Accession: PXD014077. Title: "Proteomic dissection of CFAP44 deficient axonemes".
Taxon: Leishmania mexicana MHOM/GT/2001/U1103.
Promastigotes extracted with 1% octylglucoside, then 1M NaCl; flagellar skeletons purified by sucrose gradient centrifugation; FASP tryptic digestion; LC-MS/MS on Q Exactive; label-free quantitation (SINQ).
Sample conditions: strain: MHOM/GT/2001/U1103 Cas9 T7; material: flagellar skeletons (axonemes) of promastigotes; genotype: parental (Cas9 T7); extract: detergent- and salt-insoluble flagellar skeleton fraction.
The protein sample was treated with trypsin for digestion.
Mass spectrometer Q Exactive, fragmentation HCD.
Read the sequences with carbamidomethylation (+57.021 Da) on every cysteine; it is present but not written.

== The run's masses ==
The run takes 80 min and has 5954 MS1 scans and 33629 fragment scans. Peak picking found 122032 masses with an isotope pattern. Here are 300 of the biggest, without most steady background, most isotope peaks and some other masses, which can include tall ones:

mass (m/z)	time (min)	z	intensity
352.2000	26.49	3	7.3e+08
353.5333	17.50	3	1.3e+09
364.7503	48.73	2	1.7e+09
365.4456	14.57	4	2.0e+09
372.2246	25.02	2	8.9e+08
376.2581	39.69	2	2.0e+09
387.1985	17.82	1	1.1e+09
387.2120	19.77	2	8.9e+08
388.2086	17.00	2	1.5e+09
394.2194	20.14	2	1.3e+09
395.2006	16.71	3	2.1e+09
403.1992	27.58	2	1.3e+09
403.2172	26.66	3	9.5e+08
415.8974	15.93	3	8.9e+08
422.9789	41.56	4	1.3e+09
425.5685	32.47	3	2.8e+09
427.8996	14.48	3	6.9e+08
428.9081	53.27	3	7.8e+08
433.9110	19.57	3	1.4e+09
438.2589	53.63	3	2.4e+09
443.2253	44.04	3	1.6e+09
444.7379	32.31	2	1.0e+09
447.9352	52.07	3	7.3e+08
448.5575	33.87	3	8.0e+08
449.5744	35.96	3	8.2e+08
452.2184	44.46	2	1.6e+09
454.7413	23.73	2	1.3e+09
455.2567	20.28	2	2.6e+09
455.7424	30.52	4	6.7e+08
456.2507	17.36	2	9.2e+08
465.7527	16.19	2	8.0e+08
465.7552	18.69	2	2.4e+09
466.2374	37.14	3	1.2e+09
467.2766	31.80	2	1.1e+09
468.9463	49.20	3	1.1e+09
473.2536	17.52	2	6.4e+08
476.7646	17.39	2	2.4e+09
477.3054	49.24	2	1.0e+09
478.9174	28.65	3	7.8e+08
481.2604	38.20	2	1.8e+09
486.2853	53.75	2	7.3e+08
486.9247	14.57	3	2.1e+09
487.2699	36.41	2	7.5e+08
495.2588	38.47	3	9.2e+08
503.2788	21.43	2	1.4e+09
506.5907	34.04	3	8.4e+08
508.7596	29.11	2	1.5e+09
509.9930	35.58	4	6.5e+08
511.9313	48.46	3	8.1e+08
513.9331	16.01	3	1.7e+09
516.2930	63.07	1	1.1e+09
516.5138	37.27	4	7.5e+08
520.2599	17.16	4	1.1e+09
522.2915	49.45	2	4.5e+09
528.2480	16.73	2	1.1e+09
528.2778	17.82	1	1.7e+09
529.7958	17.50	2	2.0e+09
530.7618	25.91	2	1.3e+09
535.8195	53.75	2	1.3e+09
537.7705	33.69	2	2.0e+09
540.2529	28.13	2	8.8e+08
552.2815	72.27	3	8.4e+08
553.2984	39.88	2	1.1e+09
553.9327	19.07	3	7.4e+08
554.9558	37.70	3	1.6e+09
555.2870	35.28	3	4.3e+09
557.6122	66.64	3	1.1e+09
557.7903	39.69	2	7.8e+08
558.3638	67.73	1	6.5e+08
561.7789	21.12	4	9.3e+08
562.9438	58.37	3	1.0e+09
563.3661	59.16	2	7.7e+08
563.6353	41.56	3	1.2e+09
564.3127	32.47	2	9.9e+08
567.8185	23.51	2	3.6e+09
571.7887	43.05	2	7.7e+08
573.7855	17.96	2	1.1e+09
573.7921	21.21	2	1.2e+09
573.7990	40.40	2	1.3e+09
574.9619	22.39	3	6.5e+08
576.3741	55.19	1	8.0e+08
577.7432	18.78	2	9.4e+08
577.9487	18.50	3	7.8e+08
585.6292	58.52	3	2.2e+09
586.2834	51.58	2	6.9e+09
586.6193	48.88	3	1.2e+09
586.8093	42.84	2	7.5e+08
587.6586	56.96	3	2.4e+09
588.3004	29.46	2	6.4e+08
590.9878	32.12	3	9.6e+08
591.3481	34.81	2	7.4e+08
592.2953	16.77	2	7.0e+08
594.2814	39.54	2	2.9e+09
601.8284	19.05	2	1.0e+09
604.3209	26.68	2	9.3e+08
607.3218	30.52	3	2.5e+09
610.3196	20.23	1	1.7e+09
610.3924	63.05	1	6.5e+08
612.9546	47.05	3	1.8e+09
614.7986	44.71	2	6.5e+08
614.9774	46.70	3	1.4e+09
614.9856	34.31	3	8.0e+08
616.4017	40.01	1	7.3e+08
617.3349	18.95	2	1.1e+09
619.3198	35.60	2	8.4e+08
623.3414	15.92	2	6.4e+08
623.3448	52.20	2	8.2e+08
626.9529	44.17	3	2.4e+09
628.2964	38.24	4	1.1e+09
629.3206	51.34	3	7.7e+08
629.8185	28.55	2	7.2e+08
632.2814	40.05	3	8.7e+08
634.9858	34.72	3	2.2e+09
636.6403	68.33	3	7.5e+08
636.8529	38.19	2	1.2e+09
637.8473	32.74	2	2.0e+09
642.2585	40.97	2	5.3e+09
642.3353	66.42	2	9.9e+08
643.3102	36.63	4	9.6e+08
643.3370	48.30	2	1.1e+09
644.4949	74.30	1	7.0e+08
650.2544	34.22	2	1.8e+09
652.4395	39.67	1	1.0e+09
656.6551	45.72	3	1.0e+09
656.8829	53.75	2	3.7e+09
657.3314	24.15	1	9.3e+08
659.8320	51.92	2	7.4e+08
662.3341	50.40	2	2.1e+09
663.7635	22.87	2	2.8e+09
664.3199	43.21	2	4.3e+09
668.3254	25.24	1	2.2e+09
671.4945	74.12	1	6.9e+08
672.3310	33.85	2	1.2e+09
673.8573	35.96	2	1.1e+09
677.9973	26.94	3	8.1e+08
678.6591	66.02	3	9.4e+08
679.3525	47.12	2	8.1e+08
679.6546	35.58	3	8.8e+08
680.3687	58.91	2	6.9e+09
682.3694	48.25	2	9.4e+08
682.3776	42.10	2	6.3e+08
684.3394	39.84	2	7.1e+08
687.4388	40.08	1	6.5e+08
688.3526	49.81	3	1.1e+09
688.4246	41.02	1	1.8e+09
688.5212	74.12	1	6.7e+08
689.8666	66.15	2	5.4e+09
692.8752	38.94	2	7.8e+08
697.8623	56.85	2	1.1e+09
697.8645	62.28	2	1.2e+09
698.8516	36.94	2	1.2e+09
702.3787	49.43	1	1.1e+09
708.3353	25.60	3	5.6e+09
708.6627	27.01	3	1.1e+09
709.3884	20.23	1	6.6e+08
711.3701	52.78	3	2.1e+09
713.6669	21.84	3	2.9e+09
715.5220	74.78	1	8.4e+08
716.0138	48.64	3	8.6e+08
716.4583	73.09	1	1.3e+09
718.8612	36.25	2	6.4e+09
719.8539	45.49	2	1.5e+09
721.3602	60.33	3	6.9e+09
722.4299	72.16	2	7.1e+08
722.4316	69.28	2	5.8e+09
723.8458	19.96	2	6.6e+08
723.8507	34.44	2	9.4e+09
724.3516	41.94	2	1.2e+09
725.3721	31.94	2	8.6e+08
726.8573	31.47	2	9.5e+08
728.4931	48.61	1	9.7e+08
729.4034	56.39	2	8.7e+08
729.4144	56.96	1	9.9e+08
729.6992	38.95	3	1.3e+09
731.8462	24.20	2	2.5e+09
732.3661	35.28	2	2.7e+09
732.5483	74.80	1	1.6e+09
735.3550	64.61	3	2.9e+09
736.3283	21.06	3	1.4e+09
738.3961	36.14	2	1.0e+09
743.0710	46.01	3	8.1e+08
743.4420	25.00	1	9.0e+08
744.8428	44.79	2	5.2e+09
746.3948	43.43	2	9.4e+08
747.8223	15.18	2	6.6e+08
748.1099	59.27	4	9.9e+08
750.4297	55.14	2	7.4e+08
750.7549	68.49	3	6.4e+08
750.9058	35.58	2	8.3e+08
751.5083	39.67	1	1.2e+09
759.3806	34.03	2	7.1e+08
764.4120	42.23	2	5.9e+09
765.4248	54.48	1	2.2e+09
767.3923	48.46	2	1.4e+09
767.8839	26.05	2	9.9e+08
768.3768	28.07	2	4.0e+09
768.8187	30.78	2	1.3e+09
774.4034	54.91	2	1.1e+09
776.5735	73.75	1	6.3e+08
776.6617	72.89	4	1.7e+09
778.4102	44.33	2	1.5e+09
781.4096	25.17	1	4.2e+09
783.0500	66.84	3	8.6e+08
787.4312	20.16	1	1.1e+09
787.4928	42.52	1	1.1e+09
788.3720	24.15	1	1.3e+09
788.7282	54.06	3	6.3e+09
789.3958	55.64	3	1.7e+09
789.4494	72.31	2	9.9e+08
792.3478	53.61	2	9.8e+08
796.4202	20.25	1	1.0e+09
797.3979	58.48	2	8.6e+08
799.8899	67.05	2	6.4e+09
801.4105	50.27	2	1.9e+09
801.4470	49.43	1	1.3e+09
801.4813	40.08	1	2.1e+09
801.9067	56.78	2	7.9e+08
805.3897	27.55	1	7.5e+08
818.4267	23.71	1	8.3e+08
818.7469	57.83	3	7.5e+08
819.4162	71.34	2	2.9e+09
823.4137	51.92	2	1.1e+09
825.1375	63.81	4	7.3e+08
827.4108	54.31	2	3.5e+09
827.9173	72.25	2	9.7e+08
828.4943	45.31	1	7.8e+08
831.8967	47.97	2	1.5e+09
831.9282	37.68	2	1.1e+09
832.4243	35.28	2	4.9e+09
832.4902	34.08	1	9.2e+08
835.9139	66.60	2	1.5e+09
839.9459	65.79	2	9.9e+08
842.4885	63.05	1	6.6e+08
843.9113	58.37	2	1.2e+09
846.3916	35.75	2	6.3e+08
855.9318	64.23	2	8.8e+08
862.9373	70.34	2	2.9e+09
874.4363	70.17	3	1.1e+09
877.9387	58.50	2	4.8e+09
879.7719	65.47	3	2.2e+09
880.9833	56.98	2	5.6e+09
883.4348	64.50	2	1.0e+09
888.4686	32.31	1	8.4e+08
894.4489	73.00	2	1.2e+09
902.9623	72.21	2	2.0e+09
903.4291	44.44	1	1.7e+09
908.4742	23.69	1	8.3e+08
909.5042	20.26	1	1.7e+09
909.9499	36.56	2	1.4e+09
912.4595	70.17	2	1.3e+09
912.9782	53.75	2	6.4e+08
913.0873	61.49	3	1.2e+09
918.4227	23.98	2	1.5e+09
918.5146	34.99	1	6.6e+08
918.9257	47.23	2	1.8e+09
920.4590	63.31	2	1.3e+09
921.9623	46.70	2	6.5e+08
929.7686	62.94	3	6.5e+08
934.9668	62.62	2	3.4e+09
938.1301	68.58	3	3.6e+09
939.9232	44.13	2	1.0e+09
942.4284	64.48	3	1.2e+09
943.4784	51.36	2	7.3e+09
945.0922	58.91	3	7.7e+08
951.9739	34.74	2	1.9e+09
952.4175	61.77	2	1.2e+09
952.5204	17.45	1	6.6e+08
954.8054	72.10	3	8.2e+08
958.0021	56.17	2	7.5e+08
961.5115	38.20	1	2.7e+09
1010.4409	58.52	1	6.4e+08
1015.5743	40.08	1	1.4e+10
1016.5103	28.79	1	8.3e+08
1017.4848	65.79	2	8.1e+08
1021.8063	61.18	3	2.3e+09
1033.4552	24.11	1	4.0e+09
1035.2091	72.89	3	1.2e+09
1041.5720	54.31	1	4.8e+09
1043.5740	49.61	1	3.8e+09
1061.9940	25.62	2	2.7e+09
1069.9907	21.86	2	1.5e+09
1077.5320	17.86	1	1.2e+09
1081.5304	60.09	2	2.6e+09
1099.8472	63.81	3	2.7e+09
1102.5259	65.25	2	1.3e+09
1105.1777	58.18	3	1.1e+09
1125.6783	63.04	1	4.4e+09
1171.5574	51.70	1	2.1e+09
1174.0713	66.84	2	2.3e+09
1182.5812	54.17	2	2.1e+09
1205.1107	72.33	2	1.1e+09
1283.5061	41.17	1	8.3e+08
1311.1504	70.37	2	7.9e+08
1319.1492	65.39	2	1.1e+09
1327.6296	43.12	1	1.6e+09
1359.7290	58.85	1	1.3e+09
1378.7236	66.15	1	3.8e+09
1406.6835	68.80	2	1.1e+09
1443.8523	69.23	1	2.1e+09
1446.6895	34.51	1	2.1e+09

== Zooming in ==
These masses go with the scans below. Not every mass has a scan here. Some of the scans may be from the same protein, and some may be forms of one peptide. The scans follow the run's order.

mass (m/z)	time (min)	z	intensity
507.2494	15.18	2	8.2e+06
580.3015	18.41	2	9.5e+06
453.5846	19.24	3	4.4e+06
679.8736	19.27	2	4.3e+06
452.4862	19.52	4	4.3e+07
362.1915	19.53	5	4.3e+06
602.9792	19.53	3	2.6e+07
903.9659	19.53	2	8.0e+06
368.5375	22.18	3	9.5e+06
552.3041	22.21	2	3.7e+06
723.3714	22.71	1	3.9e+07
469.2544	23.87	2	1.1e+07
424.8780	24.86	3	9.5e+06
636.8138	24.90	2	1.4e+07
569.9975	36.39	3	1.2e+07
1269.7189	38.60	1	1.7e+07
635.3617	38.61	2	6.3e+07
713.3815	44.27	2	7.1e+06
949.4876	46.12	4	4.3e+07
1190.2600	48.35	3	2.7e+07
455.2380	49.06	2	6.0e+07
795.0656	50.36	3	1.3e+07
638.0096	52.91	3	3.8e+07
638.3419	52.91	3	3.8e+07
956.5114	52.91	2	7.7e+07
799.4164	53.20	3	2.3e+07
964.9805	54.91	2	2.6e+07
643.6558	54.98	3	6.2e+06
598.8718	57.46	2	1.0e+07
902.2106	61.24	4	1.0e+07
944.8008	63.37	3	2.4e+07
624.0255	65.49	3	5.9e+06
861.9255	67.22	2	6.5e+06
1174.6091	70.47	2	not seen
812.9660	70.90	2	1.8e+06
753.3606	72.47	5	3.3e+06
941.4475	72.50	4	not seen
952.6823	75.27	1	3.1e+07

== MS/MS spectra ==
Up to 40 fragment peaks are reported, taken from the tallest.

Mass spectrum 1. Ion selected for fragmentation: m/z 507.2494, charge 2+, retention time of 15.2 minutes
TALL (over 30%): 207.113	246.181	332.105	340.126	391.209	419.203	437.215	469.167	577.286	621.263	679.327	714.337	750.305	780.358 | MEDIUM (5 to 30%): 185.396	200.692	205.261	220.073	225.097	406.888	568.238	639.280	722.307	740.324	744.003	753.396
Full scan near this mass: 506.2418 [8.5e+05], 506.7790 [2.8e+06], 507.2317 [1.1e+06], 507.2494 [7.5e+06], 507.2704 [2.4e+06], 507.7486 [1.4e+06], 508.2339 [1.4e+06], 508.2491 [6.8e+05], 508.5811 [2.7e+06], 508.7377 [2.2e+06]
Plausible peptides: {"EGIHSDEVK": "99%"}
Protein: Dihydrolipoamide acetyltransferase component of pyruvate dehydrogenase complex (LMXM_36_2660, E9AT43)
Peak annotations:
225.10,int HS
246.18,y2
340.13,int HSD
419.20,b4-H2O
437.22,b4
469.17,int HSDE
577.29,y5
621.26,b6-H2O
639.28,b6
714.34,y6
750.31,b7-H2O

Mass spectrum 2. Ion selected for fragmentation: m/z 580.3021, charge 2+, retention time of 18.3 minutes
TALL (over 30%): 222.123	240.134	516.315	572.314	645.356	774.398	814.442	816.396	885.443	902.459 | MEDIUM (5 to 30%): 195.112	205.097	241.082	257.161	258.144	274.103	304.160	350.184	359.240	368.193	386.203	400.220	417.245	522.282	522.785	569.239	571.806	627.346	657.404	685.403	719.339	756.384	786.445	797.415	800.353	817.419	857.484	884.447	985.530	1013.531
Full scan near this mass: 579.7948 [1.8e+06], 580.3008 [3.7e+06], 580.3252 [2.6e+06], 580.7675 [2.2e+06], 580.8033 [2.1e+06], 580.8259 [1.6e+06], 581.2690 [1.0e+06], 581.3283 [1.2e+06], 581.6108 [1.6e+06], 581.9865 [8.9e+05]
Plausible peptides: {"EKQEEVLER": "99%"}
Protein: Proteasome regulatory non-ATP-ase subunit 5,putative (LMXM_21_0760, E9AV44)
Peak annotations:
240.13,b2-H2O
257.16,int KQ
258.14,b2
304.16,y2
368.19,b3-H2O
386.20,b3
400.22,y3-NH3
417.25,y3
516.32,y4
627.35,y5-H2O
645.36,y5
756.38,y6-H2O
774.40,y6
884.45,y7-H2O
902.46,y7
1013.53,y8-NH3

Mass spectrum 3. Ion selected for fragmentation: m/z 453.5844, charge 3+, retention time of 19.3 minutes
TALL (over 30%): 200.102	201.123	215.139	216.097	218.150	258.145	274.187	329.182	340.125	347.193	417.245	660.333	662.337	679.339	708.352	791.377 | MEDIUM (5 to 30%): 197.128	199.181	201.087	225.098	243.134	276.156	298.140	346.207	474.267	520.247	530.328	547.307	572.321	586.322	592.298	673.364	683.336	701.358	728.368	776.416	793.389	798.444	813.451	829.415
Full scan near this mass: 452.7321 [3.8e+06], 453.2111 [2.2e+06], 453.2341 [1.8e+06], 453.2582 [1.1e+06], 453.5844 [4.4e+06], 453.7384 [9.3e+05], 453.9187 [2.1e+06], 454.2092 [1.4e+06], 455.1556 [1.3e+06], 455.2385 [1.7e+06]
Plausible peptides: {"TNLRSEQIAQAK": "99%"}
Protein: RIIa domain-containing protein (LMXM_33_0260, E9B4J4)
Peak annotations:
201.12,y2-NH3
216.10,b2
218.15,y2
329.18,b3
346.21,y3
417.25,y4
530.33,y5
572.32,b5
673.36,a6
701.36,b6
829.42,b7

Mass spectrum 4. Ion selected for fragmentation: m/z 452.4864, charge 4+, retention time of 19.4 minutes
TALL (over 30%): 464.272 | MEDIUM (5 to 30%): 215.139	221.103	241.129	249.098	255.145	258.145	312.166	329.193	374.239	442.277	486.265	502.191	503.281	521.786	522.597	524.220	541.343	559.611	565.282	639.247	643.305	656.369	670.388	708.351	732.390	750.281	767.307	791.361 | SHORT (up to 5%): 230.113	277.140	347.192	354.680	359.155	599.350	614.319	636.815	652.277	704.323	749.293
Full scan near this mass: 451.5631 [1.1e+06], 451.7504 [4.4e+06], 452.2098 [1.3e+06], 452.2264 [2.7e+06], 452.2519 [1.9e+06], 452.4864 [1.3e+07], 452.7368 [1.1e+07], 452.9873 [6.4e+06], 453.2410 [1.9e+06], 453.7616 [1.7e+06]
Plausible peptides: {"LQHRDDDTREVLGPR": "99%"}
Protein: Adenylate kinase (LMXM_21_1250, E9AVA9)
Peak annotations:
255.15,y2-NH3
312.17,y3-NH3
329.19,y3
442.28,y4
464.27,y8++
486.27,int TREV
502.19,int RDDD
521.79,y9++
522.60,y13+++
524.22,int HRDD
541.34,y5
565.28,y14+++
636.82,y11++
670.39,y6

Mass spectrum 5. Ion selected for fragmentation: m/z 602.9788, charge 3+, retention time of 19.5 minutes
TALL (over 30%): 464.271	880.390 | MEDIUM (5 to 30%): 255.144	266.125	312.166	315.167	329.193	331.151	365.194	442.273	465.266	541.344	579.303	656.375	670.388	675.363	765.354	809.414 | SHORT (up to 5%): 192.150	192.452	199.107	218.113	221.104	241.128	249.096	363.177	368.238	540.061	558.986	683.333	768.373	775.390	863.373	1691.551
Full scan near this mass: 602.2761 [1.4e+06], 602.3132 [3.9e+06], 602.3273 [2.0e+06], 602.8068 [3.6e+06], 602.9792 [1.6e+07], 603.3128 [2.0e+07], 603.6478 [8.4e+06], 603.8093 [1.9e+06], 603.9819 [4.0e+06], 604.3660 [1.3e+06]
The same neutral mass as scan 4, at another charge and at about the same time. Shared peaks include that scan's y3, y4, y5, y6 and y8++.
Plausible peptides: {"LQHRDDDTREVLGPR": "99%"}
Protein: Adenylate kinase (LMXM_21_1250, E9AVA9)
Peak annotations:
255.14,y2-NH3
266.13,int QH
312.17,y3-NH3
329.19,y3
442.27,y4
464.27,y8++
541.34,y5
579.30,y10++
670.39,y6
683.33,b11++
765.35,b6
768.37,b13++
863.37,b7-NH3
880.39,b7

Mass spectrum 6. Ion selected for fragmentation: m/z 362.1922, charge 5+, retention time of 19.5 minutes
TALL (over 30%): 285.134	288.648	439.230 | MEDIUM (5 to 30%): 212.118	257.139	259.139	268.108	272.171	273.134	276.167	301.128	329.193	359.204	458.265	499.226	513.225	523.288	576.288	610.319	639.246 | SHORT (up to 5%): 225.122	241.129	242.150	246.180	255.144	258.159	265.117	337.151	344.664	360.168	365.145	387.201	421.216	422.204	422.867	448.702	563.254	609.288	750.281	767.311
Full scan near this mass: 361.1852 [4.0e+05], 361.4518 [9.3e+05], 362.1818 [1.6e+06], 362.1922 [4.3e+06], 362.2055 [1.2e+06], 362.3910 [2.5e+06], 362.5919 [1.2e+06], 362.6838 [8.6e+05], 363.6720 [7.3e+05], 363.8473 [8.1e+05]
Plausible peptides: {"LQHRDDDTREVLGPR": "90%"}
Protein: Adenylate kinase (LMXM_21_1250, E9AVA9)
Peak annotations:
225.12,b2-NH3
242.15,b2
255.14,y2-NH3
272.17,y2
276.17,y7+++
329.19,y3
422.87,b10+++

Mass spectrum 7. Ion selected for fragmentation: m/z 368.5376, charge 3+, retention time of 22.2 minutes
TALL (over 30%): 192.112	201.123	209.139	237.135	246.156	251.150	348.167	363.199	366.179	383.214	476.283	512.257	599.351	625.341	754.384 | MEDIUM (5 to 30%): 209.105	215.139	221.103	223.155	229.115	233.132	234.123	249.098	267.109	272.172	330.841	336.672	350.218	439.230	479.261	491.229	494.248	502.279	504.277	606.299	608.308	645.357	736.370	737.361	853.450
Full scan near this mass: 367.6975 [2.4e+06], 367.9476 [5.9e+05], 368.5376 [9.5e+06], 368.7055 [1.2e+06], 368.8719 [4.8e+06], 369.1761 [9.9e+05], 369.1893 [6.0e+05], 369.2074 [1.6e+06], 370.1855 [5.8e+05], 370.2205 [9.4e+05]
Plausible peptides: {"IHVELEHAR": "99%"}
Protein: Proteasome regulatory non-ATP-ase subunit 5,putative (LMXM_21_0760, E9AV44)
Peak annotations:
192.11,y3++
209.11,int HA
209.14,int HV-CO
223.16,a2
237.14,int HV
246.16,y2
249.10,int EH-H2O
251.15,b2
267.11,int EH
330.84,y8+++
348.17,int HVE-H2O
350.22,b3
366.18,int HVE
383.21,y3
479.26,b4
494.25,y4-H2O
512.26,y4
625.34,y5
736.37,y6-H2O
737.36,y6-NH3
754.38,y6
853.45,y7

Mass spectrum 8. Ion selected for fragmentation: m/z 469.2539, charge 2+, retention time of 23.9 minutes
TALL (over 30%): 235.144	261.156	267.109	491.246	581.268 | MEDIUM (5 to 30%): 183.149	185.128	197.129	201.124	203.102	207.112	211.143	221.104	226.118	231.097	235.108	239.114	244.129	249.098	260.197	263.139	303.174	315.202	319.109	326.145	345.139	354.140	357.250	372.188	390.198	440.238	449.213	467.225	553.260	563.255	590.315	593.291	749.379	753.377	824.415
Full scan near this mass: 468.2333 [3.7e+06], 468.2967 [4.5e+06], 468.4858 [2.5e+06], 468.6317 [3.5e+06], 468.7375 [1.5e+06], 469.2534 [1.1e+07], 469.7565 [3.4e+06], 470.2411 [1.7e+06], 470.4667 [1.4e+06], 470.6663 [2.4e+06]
Plausible peptides: {"LAYVTENK": "99%"}
Protein: Proteasome regulatory non-ATP-ase subunit 5,putative (LMXM_21_0760, E9AV44)
Peak annotations:
185.13,b2
244.13,y2-NH3
261.16,y2
345.14,int TEN
372.19,y3-H2O
390.20,y3
491.25,y4
590.32,y5
753.38,y6
824.42,y7

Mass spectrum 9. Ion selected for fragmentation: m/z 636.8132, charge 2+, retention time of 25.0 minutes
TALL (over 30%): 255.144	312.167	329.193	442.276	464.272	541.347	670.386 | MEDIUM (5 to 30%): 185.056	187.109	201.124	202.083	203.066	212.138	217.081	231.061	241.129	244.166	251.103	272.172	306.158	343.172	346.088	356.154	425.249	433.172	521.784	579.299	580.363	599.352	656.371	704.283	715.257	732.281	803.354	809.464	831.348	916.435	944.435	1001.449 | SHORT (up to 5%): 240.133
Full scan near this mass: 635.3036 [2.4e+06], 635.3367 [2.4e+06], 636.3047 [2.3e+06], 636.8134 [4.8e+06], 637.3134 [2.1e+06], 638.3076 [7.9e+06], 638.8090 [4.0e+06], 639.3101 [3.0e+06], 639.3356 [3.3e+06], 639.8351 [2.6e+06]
Relative to scan 5, the neutral mass is about 534.30 Da lighter. Recurring here: that scan's y3, y4, y5, y6, y8++ and y10++. Moved by the same mass: that scan's b7 to 346.09 (b3 here).
Plausible peptides: {"DDDTREVLGPR": "99%"}
Protein: Adenylate kinase (LMXM_21_1250, E9AVA9)
Peak annotations:
203.07,a2
217.08,int DT
231.06,b2
255.14,y2-NH3
272.17,y2
312.17,y3-NH3
329.19,y3
346.09,b3
425.25,y4-NH3
442.28,y4
464.27,y8++
521.78,y9++
541.35,y5
579.30,y10++
670.39,y6
704.28,a6
715.26,b6-NH3
732.28,b6
803.35,a7
809.46,y7-NH3
831.35,b7
916.44,a8
944.44,b8
1001.45,b9

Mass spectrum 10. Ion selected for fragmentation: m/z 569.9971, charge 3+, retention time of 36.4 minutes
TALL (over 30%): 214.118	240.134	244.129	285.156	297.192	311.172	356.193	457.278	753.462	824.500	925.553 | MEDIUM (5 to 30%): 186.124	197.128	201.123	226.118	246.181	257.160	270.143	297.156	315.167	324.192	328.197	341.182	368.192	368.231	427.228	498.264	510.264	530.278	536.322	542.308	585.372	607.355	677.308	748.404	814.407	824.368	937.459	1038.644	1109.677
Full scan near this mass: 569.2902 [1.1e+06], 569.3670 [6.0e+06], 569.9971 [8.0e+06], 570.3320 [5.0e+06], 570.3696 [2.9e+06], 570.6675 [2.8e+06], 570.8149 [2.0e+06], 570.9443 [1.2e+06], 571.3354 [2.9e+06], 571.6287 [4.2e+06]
Plausible peptides: {"TAAAAAAAALTAPAKPAAAK": "90%"}
Protein: Dihydrolipoamide acetyltransferase component of pyruvate dehydrogenase complex (LMXM_36_2660, E9AT43)
Peak annotations:
201.12,y2-NH3
214.12,int AAA
226.12,b3-H2O
240.13,int APA
244.13,b3
270.14,int TAP
285.16,int AAAA
297.16,b4-H2O
297.19,int PAK
311.17,int PAAA
315.17,b4
341.18,int TAPA
368.19,b5-H2O
368.23,int APAK
457.28,y5
510.26,b7-H2O
536.32,int PAKPAA
585.37,y6
753.46,y8
824.50,y9
925.55,y10
1109.68,y12

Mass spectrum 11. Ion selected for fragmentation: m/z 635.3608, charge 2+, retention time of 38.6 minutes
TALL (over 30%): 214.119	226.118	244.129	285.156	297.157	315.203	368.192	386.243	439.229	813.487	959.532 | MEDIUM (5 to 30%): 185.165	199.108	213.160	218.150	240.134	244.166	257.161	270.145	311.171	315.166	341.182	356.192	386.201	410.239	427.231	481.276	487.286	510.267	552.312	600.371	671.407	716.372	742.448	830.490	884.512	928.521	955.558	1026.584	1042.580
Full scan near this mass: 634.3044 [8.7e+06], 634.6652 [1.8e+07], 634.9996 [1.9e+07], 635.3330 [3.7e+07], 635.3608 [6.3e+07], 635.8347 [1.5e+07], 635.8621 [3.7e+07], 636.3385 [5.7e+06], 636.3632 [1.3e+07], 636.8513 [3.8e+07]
Compared with scan 10, the neutral mass is about 438.26 Da lighter. Shared peaks include that scan's b3 and b4. Shifted by that mass: scan 10's y8 to 315.20 (y3 here), y9 to 386.24 (y4 here), y10 to 487.29 (y5 here), y12 to 671.41 (y7 here).
Plausible peptides: {"TAAAAAAAALTAPAK": "99%"}
Protein: Dihydrolipoamide acetyltransferase component of pyruvate dehydrogenase complex (LMXM_36_2660, E9AT43)
Peak annotations:
214.12,int AAA
218.15,y2
226.12,b3-H2O
240.13,int APA
244.13,b3
270.15,int TAP
285.16,int AAAA
297.16,b4-H2O
315.17,b4
315.20,y3
341.18,int TAPA
368.19,b5-H2O
386.20,b5
386.24,y4
439.23,b6-H2O
487.29,y5
510.27,b7-H2O
600.37,y6
671.41,y7
742.45,y8
813.49,y9
884.51,y10
955.56,y11
1026.58,y12

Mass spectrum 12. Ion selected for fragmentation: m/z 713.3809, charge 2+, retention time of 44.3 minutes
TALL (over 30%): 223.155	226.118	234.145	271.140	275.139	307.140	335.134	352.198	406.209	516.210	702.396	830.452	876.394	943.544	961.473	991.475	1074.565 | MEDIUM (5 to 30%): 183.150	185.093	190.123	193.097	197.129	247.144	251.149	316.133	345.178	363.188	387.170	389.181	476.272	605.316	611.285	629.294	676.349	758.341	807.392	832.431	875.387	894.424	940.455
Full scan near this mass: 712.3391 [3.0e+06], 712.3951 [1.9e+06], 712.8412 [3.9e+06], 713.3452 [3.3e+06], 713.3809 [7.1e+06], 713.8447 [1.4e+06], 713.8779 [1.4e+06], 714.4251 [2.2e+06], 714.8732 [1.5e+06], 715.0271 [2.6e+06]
Plausible peptides: {"TLHIETITNMPR": "80%"}
Protein: Proteasome regulatory non-ATP-ase subunit 5,putative (LMXM_21_0760, E9AV44), if the peptide is right
Peak annotations:
197.13,b2-H2O
352.20,b3
832.43,y7
961.47,y8
1074.57,y9
Further peaks fit a co-eluting peptide: VGGGYPSMAELESK (2+, m/z 712.84): y2 234.15, b4 271.14, y3 363.19, y4 476.27, y5 605.32, y6 676.35, y7 807.39, y8 894.42, y9 991.48

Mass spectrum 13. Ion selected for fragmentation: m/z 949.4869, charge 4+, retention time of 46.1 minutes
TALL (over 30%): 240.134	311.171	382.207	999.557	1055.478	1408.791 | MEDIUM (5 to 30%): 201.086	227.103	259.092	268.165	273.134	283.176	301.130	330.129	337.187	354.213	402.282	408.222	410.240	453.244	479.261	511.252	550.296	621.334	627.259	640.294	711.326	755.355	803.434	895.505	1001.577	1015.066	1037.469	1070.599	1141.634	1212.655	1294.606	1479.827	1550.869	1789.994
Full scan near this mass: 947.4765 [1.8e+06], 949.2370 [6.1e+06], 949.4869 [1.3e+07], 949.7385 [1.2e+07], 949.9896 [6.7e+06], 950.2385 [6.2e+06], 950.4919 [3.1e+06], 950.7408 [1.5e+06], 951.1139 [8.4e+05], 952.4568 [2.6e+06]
Plausible peptides: {"NWKPEAEEAPAAAAEEAPAAPAAAAPVAAAPVAASGDRVK at M+1": "90%"}
Protein: Dihydrolipoamide acetyltransferase component of pyruvate dehydrogenase complex (LMXM_36_2660, E9AT43)
Peak annotations:
201.09,int EA
227.10,int PE
240.13,int APA
259.09,int EE
268.17,int APV
273.13,a2
301.13,b2
311.17,int APAA
330.13,int EAE
337.19,int PAAP
382.21,int PAAAA
402.28,y3
408.22,int PAAPA
410.24,int PVAAA
479.26,int PAAPAA
511.25,int PAAAAE
627.26,int PEAEEA
803.43,y8
895.51,y20++
999.56,y10
1015.07,y23++
1037.47,b9-H2O
1055.48,b9
1070.60,y11
1141.63,y12
1212.66,y13
1294.61,b12
1408.79,y15
1479.83,y16
1550.87,y17
1789.99,y20

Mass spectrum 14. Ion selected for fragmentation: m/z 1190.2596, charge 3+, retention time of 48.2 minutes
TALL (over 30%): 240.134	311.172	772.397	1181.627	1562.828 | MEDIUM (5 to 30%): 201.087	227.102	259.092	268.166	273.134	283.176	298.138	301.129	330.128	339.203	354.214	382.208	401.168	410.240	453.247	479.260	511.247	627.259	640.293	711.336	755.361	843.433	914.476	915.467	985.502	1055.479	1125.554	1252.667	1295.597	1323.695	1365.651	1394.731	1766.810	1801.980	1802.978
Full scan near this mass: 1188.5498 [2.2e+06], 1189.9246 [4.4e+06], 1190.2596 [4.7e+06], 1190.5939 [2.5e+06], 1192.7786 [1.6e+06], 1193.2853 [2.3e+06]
Plausible peptides: {"NWKPEAEEAPAAAAEEAPAAPAAAAPVAAAPVAASGDR at M+2": "90%"}
Protein: Dihydrolipoamide acetyltransferase component of pyruvate dehydrogenase complex (LMXM_36_2660, E9AT43)
Peak annotations:
201.09,int EA
227.10,int PE
240.13,int APA
259.09,int EE
268.17,int APV
273.13,a2
298.14,int PEA
301.13,b2
311.17,int APAA
330.13,int EAE
339.20,int AAPV
382.21,int PAAAA
401.17,int AEEA
410.24,int PVAAA
479.26,int PAAPAA
627.26,int PEAEEA
755.36,y8-NH3
772.40,y8
843.43,y9
914.48,y10
985.50,y11
1055.48,b9
1181.63,y13
1252.67,y14
1323.70,y15
1365.65,b13
1394.73,y16
1562.83,y18
1801.98,y21
1802.98,y21 13C

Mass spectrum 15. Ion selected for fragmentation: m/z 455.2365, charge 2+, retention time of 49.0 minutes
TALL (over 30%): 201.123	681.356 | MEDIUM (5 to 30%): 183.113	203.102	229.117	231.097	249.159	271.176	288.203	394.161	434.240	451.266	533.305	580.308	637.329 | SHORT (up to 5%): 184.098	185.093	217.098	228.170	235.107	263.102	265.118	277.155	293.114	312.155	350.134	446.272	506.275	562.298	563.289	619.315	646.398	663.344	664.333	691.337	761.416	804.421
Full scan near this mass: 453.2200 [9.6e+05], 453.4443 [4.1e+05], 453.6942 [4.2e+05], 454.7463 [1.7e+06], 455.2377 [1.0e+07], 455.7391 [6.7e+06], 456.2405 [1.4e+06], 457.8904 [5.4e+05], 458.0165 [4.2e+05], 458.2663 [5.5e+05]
Plausible peptides: {"DITEYLR": "98%"}
Protein: Adenylate kinase (LMXM_21_1250, E9AVA9)
Peak annotations:
201.12,a2
203.10,int TE-CO
229.12,b2
231.10,int TE
249.16,int YL-CO
265.12,int EY-CO
271.18,y2-NH3
277.16,int YL
288.20,y2
293.11,int EY
312.16,b3-H2O
394.16,int TEY
434.24,y3-NH3
451.27,y3
562.30,y4-H2O
580.31,y4
663.34,y5-H2O
664.33,y5-NH3
681.36,y5

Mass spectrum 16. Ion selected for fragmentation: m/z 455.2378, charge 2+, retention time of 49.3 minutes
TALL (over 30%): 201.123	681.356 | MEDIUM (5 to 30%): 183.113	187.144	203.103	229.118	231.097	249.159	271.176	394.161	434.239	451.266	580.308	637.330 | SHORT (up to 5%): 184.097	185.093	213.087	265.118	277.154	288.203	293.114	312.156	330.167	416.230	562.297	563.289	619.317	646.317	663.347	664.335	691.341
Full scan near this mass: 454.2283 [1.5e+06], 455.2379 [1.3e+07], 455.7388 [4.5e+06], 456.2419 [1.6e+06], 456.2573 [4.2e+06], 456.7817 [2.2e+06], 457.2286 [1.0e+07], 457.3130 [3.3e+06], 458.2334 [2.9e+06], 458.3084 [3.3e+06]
The same precursor as scan 15 and at about the same time. The peaks in common include scan 15's b2, y2, y3, y4 and y5.
Plausible peptides: {"DITEYLR": "98%"}
Protein: Adenylate kinase (LMXM_21_1250, E9AVA9)
Peak annotations:
201.12,a2
203.10,int TE-CO
213.09,int TE-H2O
229.12,b2
231.10,int TE
249.16,int YL-CO
265.12,int EY-CO
271.18,y2-NH3
277.15,int YL
288.20,y2
293.11,int EY
312.16,b3-H2O
330.17,b3
394.16,int TEY
434.24,y3-NH3
451.27,y3
562.30,y4-H2O
580.31,y4
663.35,y5-H2O
664.34,y5-NH3
681.36,y5

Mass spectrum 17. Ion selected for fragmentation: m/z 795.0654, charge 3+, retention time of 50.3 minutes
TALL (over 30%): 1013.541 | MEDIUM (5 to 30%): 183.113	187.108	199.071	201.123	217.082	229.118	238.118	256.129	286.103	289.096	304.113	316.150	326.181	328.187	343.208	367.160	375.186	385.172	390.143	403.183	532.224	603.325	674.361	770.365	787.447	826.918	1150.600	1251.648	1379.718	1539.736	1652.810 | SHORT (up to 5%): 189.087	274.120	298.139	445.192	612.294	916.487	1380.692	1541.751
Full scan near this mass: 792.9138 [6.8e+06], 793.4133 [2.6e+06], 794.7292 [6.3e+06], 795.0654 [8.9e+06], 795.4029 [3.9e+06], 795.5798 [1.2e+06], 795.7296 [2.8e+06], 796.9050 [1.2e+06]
Plausible peptides: {"VSSEVEVLCQTHPELAPYPAR at M+1": "99%"}
Protein: Proteasome regulatory non-ATP-ase subunit 5,putative (LMXM_21_0760, E9AV44)
Peak annotations:
187.11,b2
189.09,int SE-CO
199.07,int SE-H2O
201.12,int EV-CO
217.08,int SE
229.12,int EV
256.13,b3-H2O
274.12,int LC
286.10,int SSE-H2O
289.10,int CQ
298.14,int SEV-H2O
304.11,int SSE
316.15,int SEV
326.18,y3-NH3
328.19,int VEV
343.21,y3
375.19,a4
385.17,b4-H2O
390.14,int CQT
403.18,b4
445.19,int SEVE
603.33,y5
674.36,y6
770.37,y13++
787.45,y7
826.92,y14++
916.49,y8
1013.54,y9
1150.60,y10
1251.65,y11
1379.72,y12
1539.74,y13
1652.81,y14

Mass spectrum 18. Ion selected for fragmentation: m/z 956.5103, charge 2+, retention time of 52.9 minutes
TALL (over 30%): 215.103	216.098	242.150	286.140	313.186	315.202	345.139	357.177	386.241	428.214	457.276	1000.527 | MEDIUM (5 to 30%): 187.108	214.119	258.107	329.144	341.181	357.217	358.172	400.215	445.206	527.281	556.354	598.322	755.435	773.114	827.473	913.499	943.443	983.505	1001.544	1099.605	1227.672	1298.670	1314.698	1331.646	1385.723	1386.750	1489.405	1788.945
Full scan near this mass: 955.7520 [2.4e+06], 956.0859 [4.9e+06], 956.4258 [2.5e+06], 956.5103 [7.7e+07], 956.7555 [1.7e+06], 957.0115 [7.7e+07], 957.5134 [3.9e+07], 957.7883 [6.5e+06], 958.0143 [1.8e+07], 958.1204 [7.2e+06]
Plausible peptides: {"DVAAAVASGAVSSAAQVAAPAK": "99%"}
Protein: Dihydrolipoamide acetyltransferase component of pyruvate dehydrogenase complex (LMXM_36_2660, E9AT43)
Peak annotations:
187.11,a2
214.12,int AAA
215.10,b2
216.10,int ASG
242.15,int VAA
286.14,b3
313.19,int VAAA
315.20,y3
357.18,b4
358.17,int SAAQ
386.24,y4
428.21,b5
457.28,y5
527.28,b6
556.35,y6
598.32,b7
755.44,y8
913.50,y10
983.51,y11-NH3
1000.53,y11
1099.61,y12
1227.67,y14
1314.70,y15
1385.72,y16

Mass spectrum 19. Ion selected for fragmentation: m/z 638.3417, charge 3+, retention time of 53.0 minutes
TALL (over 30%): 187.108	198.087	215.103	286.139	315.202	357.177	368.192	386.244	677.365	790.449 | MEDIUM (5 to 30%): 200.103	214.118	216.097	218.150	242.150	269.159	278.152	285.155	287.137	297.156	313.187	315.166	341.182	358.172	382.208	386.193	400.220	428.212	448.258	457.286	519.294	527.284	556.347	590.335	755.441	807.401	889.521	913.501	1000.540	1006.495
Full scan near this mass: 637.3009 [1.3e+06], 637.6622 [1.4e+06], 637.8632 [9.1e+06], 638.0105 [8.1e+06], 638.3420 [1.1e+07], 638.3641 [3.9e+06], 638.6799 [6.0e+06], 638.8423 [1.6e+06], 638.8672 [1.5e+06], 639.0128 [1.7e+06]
Plausible peptides: {"DVAAAVASGAVSSAAQVAAPAK at M+1": "99%"}
Protein: Dihydrolipoamide acetyltransferase component of pyruvate dehydrogenase complex (LMXM_36_2660, E9AT43)
Peak annotations:
187.11,a2
198.09,int ASG-H2O
200.10,int AQ
214.12,int AAA
215.10,b2
216.10,int ASG
218.15,y2
242.15,int VAA
286.14,b3
287.14,int ASGA
313.19,int VAAA
315.17,int VASG
315.20,y3
357.18,b4
358.17,int SAAQ
386.24,y4
400.22,a5
428.21,b5
448.26,y10-H2O++
527.28,b6
556.35,y6
755.44,y8
913.50,y10
1000.54,y11

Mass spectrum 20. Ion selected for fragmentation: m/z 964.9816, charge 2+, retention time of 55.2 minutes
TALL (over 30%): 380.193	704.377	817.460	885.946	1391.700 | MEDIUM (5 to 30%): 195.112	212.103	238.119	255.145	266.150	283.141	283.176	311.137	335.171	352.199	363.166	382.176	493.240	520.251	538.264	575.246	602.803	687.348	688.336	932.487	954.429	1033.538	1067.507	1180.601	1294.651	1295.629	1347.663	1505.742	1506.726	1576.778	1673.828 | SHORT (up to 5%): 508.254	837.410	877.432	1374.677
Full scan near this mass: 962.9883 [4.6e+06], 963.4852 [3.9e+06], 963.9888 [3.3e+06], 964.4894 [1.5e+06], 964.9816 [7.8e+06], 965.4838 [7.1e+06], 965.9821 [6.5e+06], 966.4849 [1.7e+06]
Plausible peptides: {"GTPPANPNFTDIPVTTMR": "99%"}
Protein: Dihydrolipoamide acetyltransferase component of pyruvate dehydrogenase complex (LMXM_36_2660, E9AT43)
Peak annotations:
195.11,int PP
212.10,int NP
238.12,b3-H2O
266.15,int PPA
283.14,int PAN
335.17,b4-H2O
363.17,int NFT
380.19,int PPAN
508.25,y4
520.25,b6-H2O
538.26,b6
575.25,int PNFTD
687.35,y6-NH3
704.38,y6
817.46,y7
877.43,y16-NH3++
885.95,y16++
932.49,y8
1033.54,y9
1180.60,y10
1294.65,y11
1374.68,y12-NH3
1391.70,y12
1505.74,y13
1576.78,y14
1673.83,y15

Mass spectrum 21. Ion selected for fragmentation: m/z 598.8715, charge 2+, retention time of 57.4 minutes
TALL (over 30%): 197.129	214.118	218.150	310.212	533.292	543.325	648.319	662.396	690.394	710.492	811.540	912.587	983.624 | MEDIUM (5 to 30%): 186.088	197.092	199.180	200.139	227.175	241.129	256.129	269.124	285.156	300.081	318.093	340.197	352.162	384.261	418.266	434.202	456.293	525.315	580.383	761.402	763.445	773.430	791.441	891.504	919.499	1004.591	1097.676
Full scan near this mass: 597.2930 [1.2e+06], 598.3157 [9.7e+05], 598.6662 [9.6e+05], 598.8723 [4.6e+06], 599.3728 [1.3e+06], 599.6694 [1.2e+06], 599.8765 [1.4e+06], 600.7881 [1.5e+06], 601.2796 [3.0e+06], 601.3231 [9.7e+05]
Plausible peptides: {"VNATTIPVLLR": "99%"}
Protein: Proteasome regulatory non-ATP-ase subunit 5,putative (LMXM_21_0760, E9AV44)
Peak annotations:
186.09,int NA
197.09,b2-NH3
197.13,int PV
199.18,int LL-CO
214.12,b2
227.18,int LL
285.16,b3
310.21,int IPV
384.26,y3-NH3
580.38,y5-NH3
710.49,y6
811.54,y7
912.59,y8
983.62,y9
1097.68,y10

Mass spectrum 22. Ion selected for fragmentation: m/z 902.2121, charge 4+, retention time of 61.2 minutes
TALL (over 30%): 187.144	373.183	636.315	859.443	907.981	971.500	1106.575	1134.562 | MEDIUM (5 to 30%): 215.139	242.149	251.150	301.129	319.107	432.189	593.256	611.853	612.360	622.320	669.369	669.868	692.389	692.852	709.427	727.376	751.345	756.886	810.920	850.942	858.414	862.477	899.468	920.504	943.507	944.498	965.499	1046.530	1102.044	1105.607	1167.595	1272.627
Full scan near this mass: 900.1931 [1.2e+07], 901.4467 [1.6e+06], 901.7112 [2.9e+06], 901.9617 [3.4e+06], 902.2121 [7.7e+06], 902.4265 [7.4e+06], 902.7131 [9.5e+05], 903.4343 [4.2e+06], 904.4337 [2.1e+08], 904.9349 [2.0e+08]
Plausible peptides: {"RTDPVTGMIYHLQYNPPPADDTALLDRLQHR at M+2": "75%", "RTDPVTGMIYHLQYN[Deamidated]PPPADDTALLDRLQHR at M+1": "10%"}
Protein: Adenylate kinase (LMXM_21_1250, E9AVA9)
Peak annotations, taking the likeliest candidate:
242.15,int LQ
251.15,int HL
301.13,int YH
373.18,b3
593.26,int PPPADD
611.85,y10++
612.36,y10++ 13C
636.32,b11++
669.37,y11++
669.87,y11++ 13C
692.39,y5-NH3
692.85,b12++
709.43,y5
727.38,b7
756.89,b13++
810.92,y14++
850.94,y15-NH3++
858.41,b8
859.44,y15++
899.47,y16-NH3++
907.98,y16++
920.50,y7-NH3
943.51,a9
971.50,b9
1046.53,y18++
1102.04,y19-NH3++
1134.56,b10

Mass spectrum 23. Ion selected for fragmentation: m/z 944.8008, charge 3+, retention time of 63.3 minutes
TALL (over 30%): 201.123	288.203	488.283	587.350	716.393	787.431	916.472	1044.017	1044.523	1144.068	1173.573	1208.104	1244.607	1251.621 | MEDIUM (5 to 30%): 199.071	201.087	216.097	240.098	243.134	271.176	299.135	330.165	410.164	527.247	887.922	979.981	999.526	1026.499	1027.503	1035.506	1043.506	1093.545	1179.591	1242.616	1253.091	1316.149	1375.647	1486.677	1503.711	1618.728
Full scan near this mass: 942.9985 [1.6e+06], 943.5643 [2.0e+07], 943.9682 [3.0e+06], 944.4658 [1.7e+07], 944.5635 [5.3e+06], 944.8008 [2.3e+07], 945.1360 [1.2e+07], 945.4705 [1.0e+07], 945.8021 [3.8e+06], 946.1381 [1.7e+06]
Plausible peptides: no peptide assigned

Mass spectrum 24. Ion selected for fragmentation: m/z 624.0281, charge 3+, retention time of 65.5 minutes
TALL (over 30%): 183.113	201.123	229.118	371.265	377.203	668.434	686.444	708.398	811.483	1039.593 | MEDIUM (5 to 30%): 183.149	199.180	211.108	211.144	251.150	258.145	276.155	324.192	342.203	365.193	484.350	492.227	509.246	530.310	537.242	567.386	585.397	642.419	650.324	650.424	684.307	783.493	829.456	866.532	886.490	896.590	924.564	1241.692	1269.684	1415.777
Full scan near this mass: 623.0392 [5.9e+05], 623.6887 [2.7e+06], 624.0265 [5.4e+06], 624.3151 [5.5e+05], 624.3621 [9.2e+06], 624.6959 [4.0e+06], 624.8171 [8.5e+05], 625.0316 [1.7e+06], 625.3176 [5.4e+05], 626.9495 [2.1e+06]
Plausible peptides: {"EVLLPLYRPLAIDTEK": "90%"}
Protein: TPM domain-containing protein (LMXM_25_1860, E9AXR8)
Peak annotations:
201.12,a2
211.11,b2-H2O
229.12,b2
258.15,y2-H2O
276.16,y2
324.19,b3-H2O
342.20,b3
377.20,y3
492.23,y4
530.31,int PLYR
708.40,y12++
886.49,y8
1415.78,y12

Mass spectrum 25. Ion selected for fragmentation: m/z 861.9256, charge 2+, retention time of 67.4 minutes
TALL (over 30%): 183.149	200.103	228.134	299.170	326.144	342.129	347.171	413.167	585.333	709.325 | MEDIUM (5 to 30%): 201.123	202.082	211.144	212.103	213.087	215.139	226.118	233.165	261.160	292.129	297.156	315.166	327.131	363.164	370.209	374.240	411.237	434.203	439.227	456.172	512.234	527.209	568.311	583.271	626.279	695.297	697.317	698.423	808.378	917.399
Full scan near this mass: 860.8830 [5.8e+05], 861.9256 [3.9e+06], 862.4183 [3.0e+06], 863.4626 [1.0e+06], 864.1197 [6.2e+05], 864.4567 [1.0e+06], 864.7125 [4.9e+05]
Plausible peptides: unknown

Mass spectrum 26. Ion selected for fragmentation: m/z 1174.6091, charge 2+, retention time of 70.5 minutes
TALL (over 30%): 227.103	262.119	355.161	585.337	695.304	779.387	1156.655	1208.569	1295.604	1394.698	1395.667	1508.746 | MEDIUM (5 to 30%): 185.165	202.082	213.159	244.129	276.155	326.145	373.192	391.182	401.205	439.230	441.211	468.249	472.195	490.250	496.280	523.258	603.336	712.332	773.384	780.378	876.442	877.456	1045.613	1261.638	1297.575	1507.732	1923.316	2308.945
Plausible peptides: {"VITSAGEETVVGQTVCLIVDEK at M+1": "90%"}
Protein: Dihydrolipoamide acetyltransferase component of pyruvate dehydrogenase complex (LMXM_36_2660, E9AT43)
Peak annotations:
185.17,a2
213.16,b2
276.16,y2
391.18,y3
490.25,y4
603.34,y5
876.44,y7
1261.64,y11

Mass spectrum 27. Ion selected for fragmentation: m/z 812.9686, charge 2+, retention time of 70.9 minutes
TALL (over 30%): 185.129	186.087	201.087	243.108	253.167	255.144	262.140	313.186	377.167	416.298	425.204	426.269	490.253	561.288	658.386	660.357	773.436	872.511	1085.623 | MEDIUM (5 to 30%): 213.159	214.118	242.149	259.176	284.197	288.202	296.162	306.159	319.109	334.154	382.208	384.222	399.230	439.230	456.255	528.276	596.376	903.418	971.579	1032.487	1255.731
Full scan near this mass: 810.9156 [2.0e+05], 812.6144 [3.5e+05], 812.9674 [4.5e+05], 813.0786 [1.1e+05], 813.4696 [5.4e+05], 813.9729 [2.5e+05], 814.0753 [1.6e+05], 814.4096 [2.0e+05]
Plausible peptides: {"LAGQGINVVLVALDDK": "99%"}
Protein: 3-ketoacyl-CoA reductase (LMXM_32_1590, E9B3Z6)
Peak annotations:
185.13,b2
186.09,int GQ
213.16,int VL
214.12,int NV
242.15,b3
243.11,int GQG
262.14,y2
284.20,int LVA
313.19,int NVV
377.17,y3
384.22,int GINV
426.27,int INVV
490.25,y4
561.29,y5
660.36,y6
773.44,y7
872.51,y8
971.58,y9
1085.62,y10
1255.73,y12

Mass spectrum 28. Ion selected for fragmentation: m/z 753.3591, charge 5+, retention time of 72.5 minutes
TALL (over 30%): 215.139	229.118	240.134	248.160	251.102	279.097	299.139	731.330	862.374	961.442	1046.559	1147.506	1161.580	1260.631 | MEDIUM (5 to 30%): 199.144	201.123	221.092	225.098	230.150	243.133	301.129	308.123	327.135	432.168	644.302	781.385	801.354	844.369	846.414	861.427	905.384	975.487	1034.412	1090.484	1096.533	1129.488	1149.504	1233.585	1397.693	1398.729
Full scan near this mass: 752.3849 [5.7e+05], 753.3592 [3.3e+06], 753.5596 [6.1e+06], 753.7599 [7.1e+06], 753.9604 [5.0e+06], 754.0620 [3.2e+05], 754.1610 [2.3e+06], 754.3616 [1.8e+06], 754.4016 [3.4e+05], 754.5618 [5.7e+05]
Plausible peptides: {"LETYHSMVEGLLDYYGSIMYHVDGNRSEAAITK": "90%"}
Protein: Adenylate kinase (LMXM_21_1250, E9AVA9)
Peak annotations:
201.12,int SI
215.14,a2
221.09,int YG
225.10,int HS
229.12,int VE
230.15,y2-H2O
243.13,b2
248.16,y2
251.10,int DY-CO
279.10,int DY
299.14,int YY-CO
301.13,int YH
308.12,int YGS
327.14,int YY
432.17,int MYH
644.30,b5
731.33,b6
844.37,b7-H2O
846.41,y15++
862.37,b7
961.44,b8
1046.56,y10
1090.48,b9
1129.49,b10-H2O
1147.51,b10
1161.58,y11

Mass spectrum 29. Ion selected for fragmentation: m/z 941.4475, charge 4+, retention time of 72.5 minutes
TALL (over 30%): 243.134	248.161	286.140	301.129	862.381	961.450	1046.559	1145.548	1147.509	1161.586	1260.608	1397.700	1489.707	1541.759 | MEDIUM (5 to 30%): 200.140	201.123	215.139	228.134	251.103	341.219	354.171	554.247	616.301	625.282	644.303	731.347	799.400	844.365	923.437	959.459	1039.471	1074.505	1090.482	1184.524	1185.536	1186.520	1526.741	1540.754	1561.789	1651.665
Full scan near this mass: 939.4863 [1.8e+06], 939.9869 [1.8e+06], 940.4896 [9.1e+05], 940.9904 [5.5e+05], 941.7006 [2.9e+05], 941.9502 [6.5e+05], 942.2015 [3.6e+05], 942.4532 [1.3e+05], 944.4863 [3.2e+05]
The same neutral mass as scan 28, in a different charge state and at about the same time. Recurring here: scan 28's b6, b7, b8, b9, b10, y2, y10 and y11.
Plausible peptides: {"LETYHSMVEGLLDYYGSIMYHVDGNRSEAAITK": "90%"}
Protein: Adenylate kinase (LMXM_21_1250, E9AVA9)
Peak annotations:
201.12,int SI
215.14,a2
243.13,b2
248.16,y2
286.14,int VEG
301.13,int YH
644.30,b5
731.35,b6
844.37,b7-H2O
862.38,b7
961.45,b8
1046.56,y10
1090.48,b9
1147.51,b10
1161.59,y11
1260.61,b11
1397.70,y13

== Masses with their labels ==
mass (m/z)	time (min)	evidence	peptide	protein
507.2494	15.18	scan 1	EGIHSDEVK	Dihydrolipoamide acetyltransferase component of pyruvate dehydrogenase complex (E9AT43)
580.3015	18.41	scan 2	EKQEEVLER	Proteasome regulatory non-ATP-ase subunit 5,putative (E9AV44)
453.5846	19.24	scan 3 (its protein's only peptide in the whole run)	TNLRSEQIAQAK	RIIa domain-containing protein (E9B4J4) (rests on one peptide)
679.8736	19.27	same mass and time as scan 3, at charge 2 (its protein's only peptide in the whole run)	TNLRSEQIAQAK	RIIa domain-containing protein (E9B4J4) (rests on one peptide)
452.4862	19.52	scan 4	LQHRDDDTREVLGPR	Adenylate kinase (E9AVA9)
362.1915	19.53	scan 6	LQHRDDDTREVLGPR	Adenylate kinase (E9AVA9)
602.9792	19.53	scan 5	LQHRDDDTREVLGPR	Adenylate kinase (E9AVA9)
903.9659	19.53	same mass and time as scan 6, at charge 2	LQHRDDDTREVLGPR	Adenylate kinase (E9AVA9)
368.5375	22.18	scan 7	IHVELEHAR	Proteasome regulatory non-ATP-ase subunit 5,putative (E9AV44)
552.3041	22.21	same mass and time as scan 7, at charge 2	IHVELEHAR	Proteasome regulatory non-ATP-ase subunit 5,putative (E9AV44)
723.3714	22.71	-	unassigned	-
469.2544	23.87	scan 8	LAYVTENK	Proteasome regulatory non-ATP-ase subunit 5,putative (E9AV44)
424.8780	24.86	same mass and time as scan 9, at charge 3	DDDTREVLGPR	Adenylate kinase (E9AVA9)
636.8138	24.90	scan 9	DDDTREVLGPR	Adenylate kinase (E9AVA9)
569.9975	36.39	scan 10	TAAAAAAAALTAPAKPAAAK	Dihydrolipoamide acetyltransferase component of pyruvate dehydrogenase complex (E9AT43)
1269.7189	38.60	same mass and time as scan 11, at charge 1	TAAAAAAAALTAPAK	Dihydrolipoamide acetyltransferase component of pyruvate dehydrogenase complex (E9AT43)
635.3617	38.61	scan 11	TAAAAAAAALTAPAK	Dihydrolipoamide acetyltransferase component of pyruvate dehydrogenase complex (E9AT43)
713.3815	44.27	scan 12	TLHIETITNMPR (uncertain)	Proteasome regulatory non-ATP-ase subunit 5,putative (E9AV44), if the peptide is right
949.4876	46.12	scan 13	NWKPEAEEAPAAAAEEAPAAPAAAAPVAAAPVAASGDRVK at M+1	Dihydrolipoamide acetyltransferase component of pyruvate dehydrogenase complex (E9AT43)
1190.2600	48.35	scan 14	NWKPEAEEAPAAAAEEAPAAPAAAAPVAAAPVAASGDR at M+2	Dihydrolipoamide acetyltransferase component of pyruvate dehydrogenase complex (E9AT43)
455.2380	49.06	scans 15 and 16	DITEYLR	Adenylate kinase (E9AVA9)
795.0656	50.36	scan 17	VSSEVEVLCQTHPELAPYPAR at M+1	Proteasome regulatory non-ATP-ase subunit 5,putative (E9AV44)
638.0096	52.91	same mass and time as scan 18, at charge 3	DVAAAVASGAVSSAAQVAAPAK	Dihydrolipoamide acetyltransferase component of pyruvate dehydrogenase complex (E9AT43)
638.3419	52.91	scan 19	DVAAAVASGAVSSAAQVAAPAK at M+1	Dihydrolipoamide acetyltransferase component of pyruvate dehydrogenase complex (E9AT43)
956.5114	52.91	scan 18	DVAAAVASGAVSSAAQVAAPAK	Dihydrolipoamide acetyltransferase component of pyruvate dehydrogenase complex (E9AT43)
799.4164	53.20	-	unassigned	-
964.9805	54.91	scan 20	GTPPANPNFTDIPVTTMR	Dihydrolipoamide acetyltransferase component of pyruvate dehydrogenase complex (E9AT43)
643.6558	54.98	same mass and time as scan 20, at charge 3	GTPPANPNFTDIPVTTMR	Dihydrolipoamide acetyltransferase component of pyruvate dehydrogenase complex (E9AT43)
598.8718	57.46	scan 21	VNATTIPVLLR	Proteasome regulatory non-ATP-ase subunit 5,putative (E9AV44)
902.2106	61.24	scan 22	RTDPVTGMIYHLQYNPPPADDTALLDRLQHR at M+2 (uncertain)	Adenylate kinase (E9AVA9)
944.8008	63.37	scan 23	unassigned	-
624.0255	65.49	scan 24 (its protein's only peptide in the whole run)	EVLLPLYRPLAIDTEK	TPM domain-containing protein (E9AXR8) (rests on one peptide)
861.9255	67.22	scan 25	unassigned	-
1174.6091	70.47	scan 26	VITSAGEETVVGQTVCLIVDEK at M+1	Dihydrolipoamide acetyltransferase component of pyruvate dehydrogenase complex (E9AT43)
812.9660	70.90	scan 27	LAGQGINVVLVALDDK	3-ketoacyl-CoA reductase (E9B3Z6)
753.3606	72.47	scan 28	LETYHSMVEGLLDYYGSIMYHVDGNRSEAAITK	Adenylate kinase (E9AVA9)
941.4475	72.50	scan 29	LETYHSMVEGLLDYYGSIMYHVDGNRSEAAITK	Adenylate kinase (E9AVA9)
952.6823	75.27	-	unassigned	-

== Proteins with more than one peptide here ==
- Scans 1, 10, 11, 13, 14, 18, 19, 20 and 26: 8 peptides of Dihydrolipoamide acetyltransferase component of pyruvate dehydrogenase complex (LMXM_36_2660, E9AT43). These scans cover residues 79-149 and 182-241 of its 466 residues.
- Scans 2, 7, 8, 17 and 21: 5 peptides of Proteasome regulatory non-ATP-ase subunit 5,putative (LMXM_21_0760, E9AV44). These scans cover residues 28-38, 124-149 and 343-363 of its 474 residues. Scan 12 may belong here too.
- Scans 4, 5, 6, 9, 15, 16, 22, 28 and 29: 5 peptides of Adenylate kinase (LMXM_21_1250, E9AVA9). These scans cover residues 183-264 of its 269 residues.